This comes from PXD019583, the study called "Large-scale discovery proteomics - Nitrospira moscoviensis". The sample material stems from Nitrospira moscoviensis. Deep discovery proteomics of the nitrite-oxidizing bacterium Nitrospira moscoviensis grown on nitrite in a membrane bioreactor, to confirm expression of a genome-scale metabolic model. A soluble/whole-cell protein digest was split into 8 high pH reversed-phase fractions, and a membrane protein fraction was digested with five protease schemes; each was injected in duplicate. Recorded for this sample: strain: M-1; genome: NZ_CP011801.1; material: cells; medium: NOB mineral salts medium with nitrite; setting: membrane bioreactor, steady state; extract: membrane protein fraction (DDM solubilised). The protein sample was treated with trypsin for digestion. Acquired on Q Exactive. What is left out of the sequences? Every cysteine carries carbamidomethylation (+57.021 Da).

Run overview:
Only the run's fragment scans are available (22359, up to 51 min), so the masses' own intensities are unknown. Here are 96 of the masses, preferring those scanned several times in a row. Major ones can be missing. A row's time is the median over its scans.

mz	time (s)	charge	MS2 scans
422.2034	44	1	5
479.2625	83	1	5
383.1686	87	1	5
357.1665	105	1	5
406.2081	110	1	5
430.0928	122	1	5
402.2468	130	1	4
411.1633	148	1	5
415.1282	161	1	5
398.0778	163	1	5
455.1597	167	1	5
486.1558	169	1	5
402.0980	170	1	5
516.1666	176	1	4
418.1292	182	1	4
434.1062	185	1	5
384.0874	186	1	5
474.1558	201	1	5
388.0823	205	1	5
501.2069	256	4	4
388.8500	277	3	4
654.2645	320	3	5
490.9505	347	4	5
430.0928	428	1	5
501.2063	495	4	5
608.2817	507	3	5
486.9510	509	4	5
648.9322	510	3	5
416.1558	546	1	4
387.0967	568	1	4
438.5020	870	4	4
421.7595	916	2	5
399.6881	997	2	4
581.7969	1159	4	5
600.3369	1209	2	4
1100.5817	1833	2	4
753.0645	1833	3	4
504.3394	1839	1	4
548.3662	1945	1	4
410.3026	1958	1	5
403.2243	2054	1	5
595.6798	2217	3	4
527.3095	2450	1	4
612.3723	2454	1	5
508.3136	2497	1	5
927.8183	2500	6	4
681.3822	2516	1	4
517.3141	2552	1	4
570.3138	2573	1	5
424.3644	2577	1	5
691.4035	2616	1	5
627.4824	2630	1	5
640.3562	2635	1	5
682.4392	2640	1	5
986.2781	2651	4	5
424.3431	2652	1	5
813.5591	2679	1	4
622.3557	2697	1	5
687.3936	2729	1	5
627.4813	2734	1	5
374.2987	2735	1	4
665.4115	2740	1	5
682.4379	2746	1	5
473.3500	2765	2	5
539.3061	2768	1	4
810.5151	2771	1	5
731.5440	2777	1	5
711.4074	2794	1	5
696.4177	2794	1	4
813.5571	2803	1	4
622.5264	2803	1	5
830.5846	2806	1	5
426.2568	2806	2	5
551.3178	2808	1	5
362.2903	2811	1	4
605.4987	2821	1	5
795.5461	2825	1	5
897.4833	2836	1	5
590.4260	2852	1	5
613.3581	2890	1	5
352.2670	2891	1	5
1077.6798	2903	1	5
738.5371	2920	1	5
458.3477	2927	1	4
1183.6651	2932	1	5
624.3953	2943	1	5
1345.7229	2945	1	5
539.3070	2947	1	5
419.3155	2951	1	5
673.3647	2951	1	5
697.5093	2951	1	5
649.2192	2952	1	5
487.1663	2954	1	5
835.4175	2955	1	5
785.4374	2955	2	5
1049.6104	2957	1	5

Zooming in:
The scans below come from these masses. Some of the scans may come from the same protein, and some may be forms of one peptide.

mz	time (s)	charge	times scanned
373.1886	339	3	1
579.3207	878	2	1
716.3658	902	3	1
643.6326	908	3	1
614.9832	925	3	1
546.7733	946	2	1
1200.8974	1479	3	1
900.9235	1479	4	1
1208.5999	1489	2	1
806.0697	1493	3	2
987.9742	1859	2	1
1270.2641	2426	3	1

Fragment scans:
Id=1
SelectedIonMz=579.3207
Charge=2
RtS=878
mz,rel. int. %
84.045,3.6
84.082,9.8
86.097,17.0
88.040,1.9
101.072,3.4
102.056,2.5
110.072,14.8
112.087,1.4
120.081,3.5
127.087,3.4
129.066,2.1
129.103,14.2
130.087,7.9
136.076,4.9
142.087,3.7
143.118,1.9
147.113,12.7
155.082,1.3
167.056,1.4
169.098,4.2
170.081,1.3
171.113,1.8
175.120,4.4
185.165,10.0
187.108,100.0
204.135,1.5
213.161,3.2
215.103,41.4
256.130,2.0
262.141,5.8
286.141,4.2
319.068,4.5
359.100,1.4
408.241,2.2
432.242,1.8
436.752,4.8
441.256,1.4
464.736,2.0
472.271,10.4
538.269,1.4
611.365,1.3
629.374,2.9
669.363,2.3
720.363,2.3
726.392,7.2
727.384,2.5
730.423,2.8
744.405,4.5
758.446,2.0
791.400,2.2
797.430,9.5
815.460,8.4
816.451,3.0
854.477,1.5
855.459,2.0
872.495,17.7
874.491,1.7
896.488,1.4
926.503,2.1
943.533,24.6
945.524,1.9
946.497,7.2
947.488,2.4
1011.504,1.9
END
Fragment ions: {"y1": 147.113, "y2": 262.141, "y4": 432.242, "y7": 758.446, "y8(2+)": 408.241, "y9": 872.495, "y9(2+)": 436.752, "y10": 943.533, "y10(2+)": 472.271, "b2": 215.103, "b3": 286.141, "b8": 726.392, "b10": 896.488, "y1-H2O": 129.103, "y1-NH3": 130.087, "y10-NH3": 926.503, "a1": 88.040, "a2": 187.108, "int AG-CO": 101.072, "int AG": 129.066, "int VA-CO": 143.118, "int VA": 171.113, "K-NH3 immonium": 84.082, "L/I immonium": 86.097, "R-NH3 immonium": 112.087}
Likeliest peptide: DVAGGGLRGLDK 0.99

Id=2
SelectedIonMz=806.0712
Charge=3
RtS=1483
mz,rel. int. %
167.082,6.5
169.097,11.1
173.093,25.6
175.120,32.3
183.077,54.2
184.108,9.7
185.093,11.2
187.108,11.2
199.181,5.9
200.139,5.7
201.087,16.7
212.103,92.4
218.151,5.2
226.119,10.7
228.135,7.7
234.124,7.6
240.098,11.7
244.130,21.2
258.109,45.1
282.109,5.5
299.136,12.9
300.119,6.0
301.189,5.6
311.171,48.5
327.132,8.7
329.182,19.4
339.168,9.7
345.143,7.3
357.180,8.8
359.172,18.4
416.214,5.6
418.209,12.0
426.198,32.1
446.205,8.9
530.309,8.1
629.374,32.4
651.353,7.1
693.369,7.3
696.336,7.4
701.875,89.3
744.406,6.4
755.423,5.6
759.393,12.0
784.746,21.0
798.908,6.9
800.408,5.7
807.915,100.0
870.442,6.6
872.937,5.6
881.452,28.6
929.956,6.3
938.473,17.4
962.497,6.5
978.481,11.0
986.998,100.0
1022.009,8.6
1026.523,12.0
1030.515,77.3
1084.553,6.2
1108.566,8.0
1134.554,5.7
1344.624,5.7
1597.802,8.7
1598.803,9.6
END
Fragment ions: {"y1": 175.120, "y6": 530.309, "y7": 629.374, "y8": 744.406, "y13(2+)": 651.353, "y14(2+)": 701.875, "y15(2+)": 759.393, "y16(2+)": 807.915, "y17(2+)": 881.452, "y18(2+)": 938.473, "y19(2+)": 986.998, "y20(2+)": 1030.515, "y22(2+)": 1108.566, "b2": 201.087, "b3": 258.109, "b4": 357.180, "y11-NH3": 1084.553, "y14-NH3(2+)": 693.369, "y16-NH3": 1597.802, "y16-H2O(2+)": 798.908, "y17-NH3(2+)": 872.937, "y18-NH3(2+)": 929.956, "y19-NH3(2+)": 978.481, "y20-NH3(2+)": 1022.009, "b2-H2O": 183.077, "b3-H2O": 240.098, "b4-H2O": 339.168, "b5-H2O": 426.198, "a2": 173.093, "a4": 329.182, "int SP-H2O": 167.082, "int VS-H2O": 169.097, "int PN-CO": 184.108, "int SP": 185.093, "int VS": 187.108, "int PN": 212.103, "int GVS-H2O": 226.119, "int AGV": 228.135, "int GVS": 244.130, "int SPN": 299.136, "int PNF": 359.172, "int SPNF": 446.205, "y16-NH3 M+1": 1598.803}
Likeliest peptide: EAGVSPNFPDTSLSNRDVAGGGLR 0.99

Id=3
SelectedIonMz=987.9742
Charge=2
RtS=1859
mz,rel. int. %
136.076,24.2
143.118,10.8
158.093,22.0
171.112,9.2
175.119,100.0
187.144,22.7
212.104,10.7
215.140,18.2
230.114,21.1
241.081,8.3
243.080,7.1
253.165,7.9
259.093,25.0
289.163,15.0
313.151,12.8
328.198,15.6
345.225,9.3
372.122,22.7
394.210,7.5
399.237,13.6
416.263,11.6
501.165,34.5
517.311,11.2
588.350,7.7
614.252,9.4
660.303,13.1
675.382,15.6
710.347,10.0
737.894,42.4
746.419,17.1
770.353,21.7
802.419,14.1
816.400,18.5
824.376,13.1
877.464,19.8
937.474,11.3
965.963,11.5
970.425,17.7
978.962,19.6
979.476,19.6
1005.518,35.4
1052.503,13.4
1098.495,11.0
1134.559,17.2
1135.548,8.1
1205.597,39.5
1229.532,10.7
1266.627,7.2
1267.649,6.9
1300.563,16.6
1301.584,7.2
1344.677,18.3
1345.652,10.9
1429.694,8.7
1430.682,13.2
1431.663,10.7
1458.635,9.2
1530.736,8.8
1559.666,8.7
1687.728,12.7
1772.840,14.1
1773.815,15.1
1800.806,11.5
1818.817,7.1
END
Fragment ions: {"y1": 175.119, "y3": 345.225, "y4": 416.263, "y5": 517.311, "y6": 588.350, "y7": 675.382, "y8": 746.419, "y9": 877.464, "y10": 1005.518, "y11": 1134.559, "y12": 1205.597, "y14(2+)": 737.894, "y15(2+)": 802.419, "b2": 243.080, "b3": 372.122, "b4": 501.165, "b5": 614.252, "b6": 770.353, "b8": 970.425, "b9": 1098.495, "b10": 1229.532, "b11": 1300.563, "b13": 1458.635, "b14": 1559.666, "b16": 1687.728, "b17": 1800.806, "y1-NH3": 158.093, "y3-NH3": 328.198, "y4-NH3": 399.237, "y13-NH3": 1344.677, "a17": 1772.840, "parent-H2O(2+)": 978.962, "int GL-CO": 143.118, "int GL": 171.112, "int ASA-H2O": 212.104, "int ASA": 230.114, "int EE-H2O": 241.081, "int EE": 259.093}
Likeliest peptide: (pyro)-QMEEIRAEQMASATAGLR 0.99
Probable second peptide in the scan: TITQTYTLDLNYGVTDR/2 at m/z 987.50, with b2 215.140, y6 710.347, y8 937.474, y9 1052.503, y11 1266.627, y12 1429.694

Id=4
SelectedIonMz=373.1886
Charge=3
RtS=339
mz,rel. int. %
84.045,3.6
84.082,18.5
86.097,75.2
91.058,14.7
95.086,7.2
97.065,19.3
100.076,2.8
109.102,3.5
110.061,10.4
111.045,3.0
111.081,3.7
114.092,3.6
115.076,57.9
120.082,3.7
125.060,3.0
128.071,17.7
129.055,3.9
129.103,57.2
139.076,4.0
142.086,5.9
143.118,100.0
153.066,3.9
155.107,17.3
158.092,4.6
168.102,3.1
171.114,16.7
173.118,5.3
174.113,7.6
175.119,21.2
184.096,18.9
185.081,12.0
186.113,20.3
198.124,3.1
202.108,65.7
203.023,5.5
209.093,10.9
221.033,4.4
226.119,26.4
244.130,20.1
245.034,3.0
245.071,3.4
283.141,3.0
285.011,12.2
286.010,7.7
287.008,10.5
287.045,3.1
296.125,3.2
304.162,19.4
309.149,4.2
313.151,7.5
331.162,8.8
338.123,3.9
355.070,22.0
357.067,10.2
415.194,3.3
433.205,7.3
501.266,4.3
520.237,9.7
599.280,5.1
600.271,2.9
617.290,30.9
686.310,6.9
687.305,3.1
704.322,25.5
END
Fragment ions: {"y1": 175.119, "y2": 304.162, "y3": 433.205, "y4": 520.237, "y5": 617.290, "y5(2+)": 309.149, "y6": 704.322, "b2": 171.114, "b5": 501.266, "y1-NH3": 158.092, "y3-H2O": 415.194, "y5-H2O": 599.280, "y6-H2O": 686.310, "a2": 143.118, "int DKS-H2O": 313.151, "int DKS": 331.162, "E-H2O immonium": 84.045, "K-NH3 immonium": 84.082, "L/I immonium": 86.097}
Likeliest peptide: GLDKSPSEER 0.99

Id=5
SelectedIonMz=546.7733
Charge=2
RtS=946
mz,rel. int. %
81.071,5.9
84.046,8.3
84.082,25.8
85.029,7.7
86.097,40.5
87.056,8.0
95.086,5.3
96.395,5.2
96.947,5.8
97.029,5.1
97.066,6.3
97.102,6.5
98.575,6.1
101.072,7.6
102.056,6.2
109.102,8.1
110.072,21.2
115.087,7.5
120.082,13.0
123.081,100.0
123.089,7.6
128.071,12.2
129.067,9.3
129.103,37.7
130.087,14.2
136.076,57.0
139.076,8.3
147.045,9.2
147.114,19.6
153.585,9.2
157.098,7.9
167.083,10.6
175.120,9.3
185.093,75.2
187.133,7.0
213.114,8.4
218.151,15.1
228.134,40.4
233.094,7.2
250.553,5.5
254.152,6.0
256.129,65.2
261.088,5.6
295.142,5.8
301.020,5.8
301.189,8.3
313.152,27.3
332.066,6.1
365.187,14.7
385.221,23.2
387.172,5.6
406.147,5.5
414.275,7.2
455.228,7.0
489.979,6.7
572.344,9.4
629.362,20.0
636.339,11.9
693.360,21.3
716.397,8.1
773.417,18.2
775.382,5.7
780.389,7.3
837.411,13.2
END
Fragment ions: {"y1": 147.114, "y2": 218.151, "y3": 365.187, "y6": 636.339, "y7": 693.360, "y8": 780.389, "y9": 837.411, "b1": 128.071, "b2": 185.093, "b3": 256.129, "b4": 313.152, "y1-H2O": 129.103, "y1-NH3": 130.087, "y3-CH4SO": 301.189, "y4-CH4SO": 414.275, "y6-CH4SO": 572.344, "y7-CH4SO": 629.362, "y8-CH4SO": 716.397, "y9-CH4SO": 773.417, "b2-H2O": 167.083, "b4-H2O": 295.142, "a2": 157.098, "a3": 228.134, "int GA-CO": 101.072, "int GA": 129.067, "K-NH3 immonium": 84.082, "L/I immonium": 86.097}
Likeliest peptide: (fo)-VGAGSGGTLM(ox)AK 0.90

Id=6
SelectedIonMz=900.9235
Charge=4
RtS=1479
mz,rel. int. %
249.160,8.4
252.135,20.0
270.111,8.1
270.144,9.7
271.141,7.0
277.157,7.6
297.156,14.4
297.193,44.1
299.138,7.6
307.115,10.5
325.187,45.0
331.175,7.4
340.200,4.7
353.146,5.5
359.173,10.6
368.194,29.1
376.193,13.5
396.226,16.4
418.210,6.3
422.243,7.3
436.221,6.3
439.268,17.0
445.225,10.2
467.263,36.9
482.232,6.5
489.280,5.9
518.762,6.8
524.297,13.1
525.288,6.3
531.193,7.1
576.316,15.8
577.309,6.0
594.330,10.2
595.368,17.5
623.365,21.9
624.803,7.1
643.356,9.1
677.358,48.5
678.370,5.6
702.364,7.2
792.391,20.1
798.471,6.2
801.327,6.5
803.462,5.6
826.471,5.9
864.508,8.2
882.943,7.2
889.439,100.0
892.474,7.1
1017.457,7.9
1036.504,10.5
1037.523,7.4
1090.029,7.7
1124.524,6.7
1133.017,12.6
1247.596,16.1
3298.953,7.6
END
Fragment ions: {"y3": 376.193, "y4": 489.280, "y5": 576.316, "y6": 677.358, "y7": 792.391, "y8": 889.439, "y8(2+)": 445.225, "y9": 1036.504, "y9(2+)": 518.762, "y11": 1247.596, "b4": 297.156, "b5": 368.194, "b6": 467.263, "y3-NH3": 359.173, "y8-H2O(2+)": 436.221, "a5": 340.200, "a6": 439.268, "int PTA-H2O": 252.135, "int PDG": 270.111, "int PTA": 270.144, "int SPN": 299.138, "int PGAV": 325.187, "int PGAVP": 422.243}
Likeliest peptide: AAPGAVPTAPDGM(ox)NASGSEGREAGVSPNFPDTSLSNR 0.90

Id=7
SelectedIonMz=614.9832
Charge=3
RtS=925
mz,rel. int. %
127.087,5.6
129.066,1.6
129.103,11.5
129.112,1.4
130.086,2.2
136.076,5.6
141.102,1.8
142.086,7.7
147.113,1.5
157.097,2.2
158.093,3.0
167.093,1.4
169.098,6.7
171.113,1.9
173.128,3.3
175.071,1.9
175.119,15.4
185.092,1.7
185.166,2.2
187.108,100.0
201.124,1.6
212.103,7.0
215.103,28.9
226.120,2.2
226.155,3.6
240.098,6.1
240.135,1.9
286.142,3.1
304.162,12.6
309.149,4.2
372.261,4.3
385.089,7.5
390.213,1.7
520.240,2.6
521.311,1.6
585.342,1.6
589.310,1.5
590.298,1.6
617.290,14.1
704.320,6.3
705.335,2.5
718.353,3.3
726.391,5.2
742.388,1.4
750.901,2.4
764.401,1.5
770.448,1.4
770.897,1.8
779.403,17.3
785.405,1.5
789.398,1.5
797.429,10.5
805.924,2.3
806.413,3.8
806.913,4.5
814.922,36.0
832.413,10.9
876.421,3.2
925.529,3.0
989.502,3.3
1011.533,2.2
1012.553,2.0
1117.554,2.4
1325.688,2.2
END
Against scan 1, this peptide measures about 685.30 Da heavier. Recurring here: that scan's b2, b3 and b8. Moved by the same mass, divided by the ion's charge: that scan's y1 to 832.413 (y7 here), y4 to 1117.554 (y10 here), y9(2+) to 779.403 (y15(2+) here), y10(2+) to 814.922 (y16(2+) here).
Fragment ions: {"y1": 175.119, "y2": 304.162, "y4": 520.240, "y5": 617.290, "y5(2+)": 309.149, "y6": 704.320, "y7": 832.413, "y10": 1117.554, "y15(2+)": 779.403, "y16(2+)": 814.922, "b2": 215.103, "b3": 286.142, "b8": 726.391, "b11": 1011.533, "y1-NH3": 158.093, "y15-NH3(2+)": 770.897, "y16-H2O(2+)": 805.924, "y16-NH3(2+)": 806.413, "a2": 187.108, "int AG": 129.066, "int SP-CO": 157.097, "int VA": 171.113, "int SP": 185.092, "R immonium": 129.112, "y16-NH3(2+) M+1": 806.913}
Likeliest peptide: DVAGGGLRGLDKSPSEER 0.99

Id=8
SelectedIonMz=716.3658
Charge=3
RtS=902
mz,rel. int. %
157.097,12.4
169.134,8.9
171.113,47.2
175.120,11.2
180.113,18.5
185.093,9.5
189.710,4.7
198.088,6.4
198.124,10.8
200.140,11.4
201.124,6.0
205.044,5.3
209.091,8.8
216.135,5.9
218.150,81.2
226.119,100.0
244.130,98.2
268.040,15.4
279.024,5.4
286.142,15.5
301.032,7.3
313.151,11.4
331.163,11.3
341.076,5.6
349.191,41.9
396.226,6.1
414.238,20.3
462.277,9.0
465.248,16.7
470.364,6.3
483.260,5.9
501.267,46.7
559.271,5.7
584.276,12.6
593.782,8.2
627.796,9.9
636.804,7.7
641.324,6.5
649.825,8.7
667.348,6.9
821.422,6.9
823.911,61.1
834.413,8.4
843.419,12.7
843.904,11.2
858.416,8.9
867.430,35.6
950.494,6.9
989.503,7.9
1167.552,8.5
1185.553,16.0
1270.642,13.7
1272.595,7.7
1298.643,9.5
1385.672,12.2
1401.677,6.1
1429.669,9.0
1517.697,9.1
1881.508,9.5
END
Relative to scan 4, the neutral mass is about 1029.53 Da heavier. The peaks in common include that scan's b2 and b5. Shifted by that mass, divided by the ion's charge: scan 4's y5(2+) to 823.911 (y17(2+) here).
Fragment ions: {"y2": 218.150, "y3": 349.191, "y4": 462.277, "y9": 821.422, "y14(2+)": 667.348, "y17(2+)": 823.911, "y18(2+)": 867.430, "b2": 171.113, "b3": 286.142, "b4": 414.238, "b5": 501.267, "b18(2+)": 843.419, "y2-H2O": 200.140, "y2-NH3": 201.124, "y18-H2O(2+)": 858.416, "b4-H2O": 396.226, "b5-H2O": 483.260, "b18-H2O(2+)": 834.413, "int VG": 157.097, "int SP": 185.093, "int KS-H2O": 198.124, "int KS": 216.135, "int DK": 244.130, "int DKS-H2O": 313.151, "int DKS": 331.163}
Likeliest peptide: GLDKSPSEERVGAGSGGTLMAK 0.90

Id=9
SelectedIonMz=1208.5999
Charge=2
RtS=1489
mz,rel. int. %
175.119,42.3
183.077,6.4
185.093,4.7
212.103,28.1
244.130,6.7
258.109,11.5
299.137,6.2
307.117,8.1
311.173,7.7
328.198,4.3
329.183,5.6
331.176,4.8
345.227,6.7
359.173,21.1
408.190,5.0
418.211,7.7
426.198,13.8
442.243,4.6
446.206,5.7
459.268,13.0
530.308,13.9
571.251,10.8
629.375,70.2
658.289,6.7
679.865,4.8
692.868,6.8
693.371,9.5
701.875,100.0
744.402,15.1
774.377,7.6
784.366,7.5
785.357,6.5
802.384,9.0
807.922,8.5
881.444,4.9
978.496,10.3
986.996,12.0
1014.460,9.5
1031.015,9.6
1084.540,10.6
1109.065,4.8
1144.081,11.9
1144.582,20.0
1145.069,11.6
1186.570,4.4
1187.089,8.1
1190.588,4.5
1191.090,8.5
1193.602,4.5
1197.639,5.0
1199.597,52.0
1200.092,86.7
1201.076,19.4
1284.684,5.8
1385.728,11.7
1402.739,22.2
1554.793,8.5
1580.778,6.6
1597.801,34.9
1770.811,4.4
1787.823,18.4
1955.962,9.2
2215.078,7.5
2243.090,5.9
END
Same neutral mass as scan 2, at another charge and at about the same time. Recurring here: scan 2's y1, y6, y7, y8, y14(2+), y16(2+), y17(2+) and y19(2+).
Fragment ions: {"y1": 175.119, "y3": 345.227, "y5": 459.268, "y6": 530.308, "y7": 629.375, "y8": 744.402, "y14": 1402.739, "y14(2+)": 701.875, "y16(2+)": 807.922, "y17(2+)": 881.444, "y19(2+)": 986.996, "y23(2+)": 1144.081, "b3": 258.109, "b8": 802.384, "b10": 1014.460, "b17": 1787.823, "y3-NH3": 328.198, "y5-NH3": 442.243, "y11-NH3": 1084.540, "y12-NH3": 1197.639, "y13-NH3": 1284.684, "y14-NH3": 1385.728, "y14-H2O(2+)": 692.868, "y14-NH3(2+)": 693.371, "y16-NH3": 1597.801, "y19-NH3": 1955.962, "y19-NH3(2+)": 978.496, "b2-H2O": 183.077, "b5-H2O": 426.198, "b8-H2O": 784.366, "b8-NH3": 785.357, "b17-NH3": 1770.811, "a8": 774.377, "parent-H2O(2+)": 1199.597, "parent-NH3(2+)": 1200.092, "int SP": 185.093, "int PN": 212.103, "int GVS": 244.130, "int SPN": 299.137, "int PNF": 359.173, "int SPNF": 446.206, "int PNFPD": 571.251, "y23(2+) M+1": 1144.582}
Likeliest peptide: EAGVSPNFPDTSLSNRDVAGGGLR 0.99

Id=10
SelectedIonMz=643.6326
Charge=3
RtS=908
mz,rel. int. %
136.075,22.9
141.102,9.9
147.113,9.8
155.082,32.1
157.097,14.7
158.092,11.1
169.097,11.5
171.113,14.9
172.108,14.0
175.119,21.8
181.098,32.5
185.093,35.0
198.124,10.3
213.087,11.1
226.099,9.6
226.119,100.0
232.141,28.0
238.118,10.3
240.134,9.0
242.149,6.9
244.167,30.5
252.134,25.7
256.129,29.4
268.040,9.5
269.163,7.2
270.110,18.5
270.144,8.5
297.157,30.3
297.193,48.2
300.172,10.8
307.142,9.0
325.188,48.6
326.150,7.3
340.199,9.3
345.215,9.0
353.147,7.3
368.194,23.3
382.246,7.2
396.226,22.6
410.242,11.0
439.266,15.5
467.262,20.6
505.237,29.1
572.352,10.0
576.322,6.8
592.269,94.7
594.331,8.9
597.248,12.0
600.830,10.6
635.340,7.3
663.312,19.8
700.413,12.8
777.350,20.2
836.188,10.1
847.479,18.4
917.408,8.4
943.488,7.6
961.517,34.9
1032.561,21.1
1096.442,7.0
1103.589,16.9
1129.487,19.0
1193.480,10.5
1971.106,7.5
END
Compared with scan 6, the neutral mass is about 1671.79 Da lighter. Recurring here: scan 6's b4, b5 and b6.
Fragment ions: {"y1": 175.119, "y2": 232.141, "y3(2+)": 181.098, "y5": 505.237, "y6": 592.269, "y7": 663.312, "y8": 777.350, "y11": 1096.442, "y12": 1193.480, "y12(2+)": 597.248, "b3": 240.134, "b4": 297.157, "b5": 368.194, "b6": 467.262, "y1-NH3": 158.092, "y10-CH4SO": 917.408, "y12-CH4SO": 1129.487, "a4": 269.163, "a5": 340.199, "a6": 439.266, "int APG": 226.119, "int PTA-H2O": 252.134, "int PDG": 270.110, "int PTA": 270.144, "int PGAV": 325.188}
Likeliest peptide: AAPGAVPTAPDGM(ox)NASGSEGR 0.99

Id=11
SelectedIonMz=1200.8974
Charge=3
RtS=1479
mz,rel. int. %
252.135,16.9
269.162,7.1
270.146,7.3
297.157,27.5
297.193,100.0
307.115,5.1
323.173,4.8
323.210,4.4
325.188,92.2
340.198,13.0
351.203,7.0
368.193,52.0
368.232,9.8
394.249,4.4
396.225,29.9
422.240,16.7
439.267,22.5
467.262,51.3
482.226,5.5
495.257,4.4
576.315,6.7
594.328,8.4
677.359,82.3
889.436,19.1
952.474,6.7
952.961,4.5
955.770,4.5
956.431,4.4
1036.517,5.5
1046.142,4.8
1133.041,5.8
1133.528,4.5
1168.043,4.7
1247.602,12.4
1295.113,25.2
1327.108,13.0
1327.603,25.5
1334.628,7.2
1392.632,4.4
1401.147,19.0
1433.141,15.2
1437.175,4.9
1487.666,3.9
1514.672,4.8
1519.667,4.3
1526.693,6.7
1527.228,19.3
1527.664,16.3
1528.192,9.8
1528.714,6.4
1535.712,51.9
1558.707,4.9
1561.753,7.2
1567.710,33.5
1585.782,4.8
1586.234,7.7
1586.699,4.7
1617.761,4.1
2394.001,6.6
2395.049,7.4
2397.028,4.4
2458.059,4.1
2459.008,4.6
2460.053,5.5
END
The same neutral mass as scan 6, in a different charge state and at about the same time. Recurring here: scan 6's b4, b5, b6, y5, y6, y8, y9 and y11.
Fragment ions: {"y5": 576.315, "y6": 677.359, "y8": 889.436, "y9": 1036.517, "y11": 1247.602, "y12": 1334.628, "y15": 1561.753, "y18(2+)": 952.474, "y23(2+)": 1168.043, "y26(2+)": 1327.108, "y28(2+)": 1433.141, "y31(2+)": 1567.710, "b4": 297.157, "b5": 368.193, "b6": 467.262, "y10-NH3": 1133.528, "y28-CH4SO(2+)": 1401.147, "y31-CH4SO(2+)": 1535.712, "y31-H2O(2+)": 1558.707, "a4": 269.162, "a5": 340.198, "a6": 439.267, "int PTA-H2O": 252.135, "int PTA": 270.146, "int PGAV": 325.188, "int PGAVP": 422.240, "int PTAPD": 482.226, "y26(2+) M+1": 1327.603}
Likeliest peptide: AAPGAVPTAPDGM(ox)NASGSEGREAGVSPNFPDTSLSNR 0.90

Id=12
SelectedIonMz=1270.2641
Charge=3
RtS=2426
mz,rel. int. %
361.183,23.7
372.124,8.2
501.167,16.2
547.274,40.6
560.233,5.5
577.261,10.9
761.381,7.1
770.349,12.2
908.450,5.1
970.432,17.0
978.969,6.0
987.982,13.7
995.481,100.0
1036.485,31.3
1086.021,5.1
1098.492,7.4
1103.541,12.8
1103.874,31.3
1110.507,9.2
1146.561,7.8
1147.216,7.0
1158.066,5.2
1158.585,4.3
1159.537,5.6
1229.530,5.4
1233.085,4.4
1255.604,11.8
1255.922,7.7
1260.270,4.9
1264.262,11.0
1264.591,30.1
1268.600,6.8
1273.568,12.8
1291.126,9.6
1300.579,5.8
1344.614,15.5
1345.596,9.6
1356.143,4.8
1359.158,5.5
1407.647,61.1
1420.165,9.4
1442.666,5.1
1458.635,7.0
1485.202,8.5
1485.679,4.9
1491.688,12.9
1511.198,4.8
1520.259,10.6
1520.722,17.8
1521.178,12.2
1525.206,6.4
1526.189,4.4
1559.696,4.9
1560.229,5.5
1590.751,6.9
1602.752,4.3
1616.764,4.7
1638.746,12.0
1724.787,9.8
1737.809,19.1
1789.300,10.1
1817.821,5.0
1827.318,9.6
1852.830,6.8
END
Compared with scan 3, the neutral mass is about 1833.84 Da heavier. Recurring here: scan 3's b4, b6, b8, b9, b10, b11, b13 and b14.
Fragment ions: {"y3": 361.183, "y5": 577.261, "y7": 761.381, "y8": 908.450, "y9": 995.481, "y10": 1110.507, "y11": 1273.568, "y12": 1344.614, "y13": 1491.688, "y14": 1638.746, "y15": 1737.809, "y16": 1852.830, "y25(2+)": 1356.143, "y26(2+)": 1420.165, "y31(3+)": 1146.561, "b3": 372.124, "b4": 501.167, "b6": 770.349, "b8": 970.432, "b9": 1098.492, "b10": 1229.530, "b11": 1300.579, "b13": 1458.635, "b14": 1559.696, "b18(2+)": 978.969, "b19(2+)": 1036.485, "b20(2+)": 1086.021, "b21(2+)": 1159.537, "b22(2+)": 1233.085, "b23(2+)": 1268.600, "b25(2+)": 1407.647, "b28(2+)": 1560.229, "b29(2+)": 1616.764, "b31(2+)": 1724.787, "b32(2+)": 1789.300, "b33(2+)": 1817.821, "y5-NH3": 560.233, "y28-H2O(2+)": 1511.198, "b26-NH3(2+)": 1442.666, "parent-H2O(3+)": 1264.262, "parent-NH3(3+)": 1264.591}
Likeliest peptide: (pyro)-QMEEIRAEQMASATAGLRDVFFAYDSFAISEEGR 0.99

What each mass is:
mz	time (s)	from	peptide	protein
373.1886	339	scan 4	GLDKSPSEER	pal
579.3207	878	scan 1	DVAGGGLRGLDK	pal
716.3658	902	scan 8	GLDKSPSEERVGAGSGGTLMAK	pal
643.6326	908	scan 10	AAPGAVPTAPDGM(ox)NASGSEGR	pal
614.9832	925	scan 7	DVAGGGLRGLDKSPSEER	pal
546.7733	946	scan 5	(fo)-VGAGSGGTLM(ox)AK	pal
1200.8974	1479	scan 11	AAPGAVPTAPDGM(ox)NASGSEGREAGVSPNFPDTSLSNR	pal
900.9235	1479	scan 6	AAPGAVPTAPDGM(ox)NASGSEGREAGVSPNFPDTSLSNR	pal
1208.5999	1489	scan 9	EAGVSPNFPDTSLSNRDVAGGGLR	pal
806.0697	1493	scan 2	EAGVSPNFPDTSLSNRDVAGGGLR	pal
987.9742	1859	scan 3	(pyro)-QMEEIRAEQMASATAGLR	pal
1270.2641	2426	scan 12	(pyro)-QMEEIRAEQMASATAGLRDVFFAYDSFAISEEGR	pal

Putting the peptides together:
- Scans 1, 2, 3, 4, 5, 6, 7, 8, 9, 10, 11 and 12: 10 peptides of Peptidoglycan-associated protein (pal, A0A0K2GHI3). These scans cover residues 46-112 and 121-154 of its 246 residues.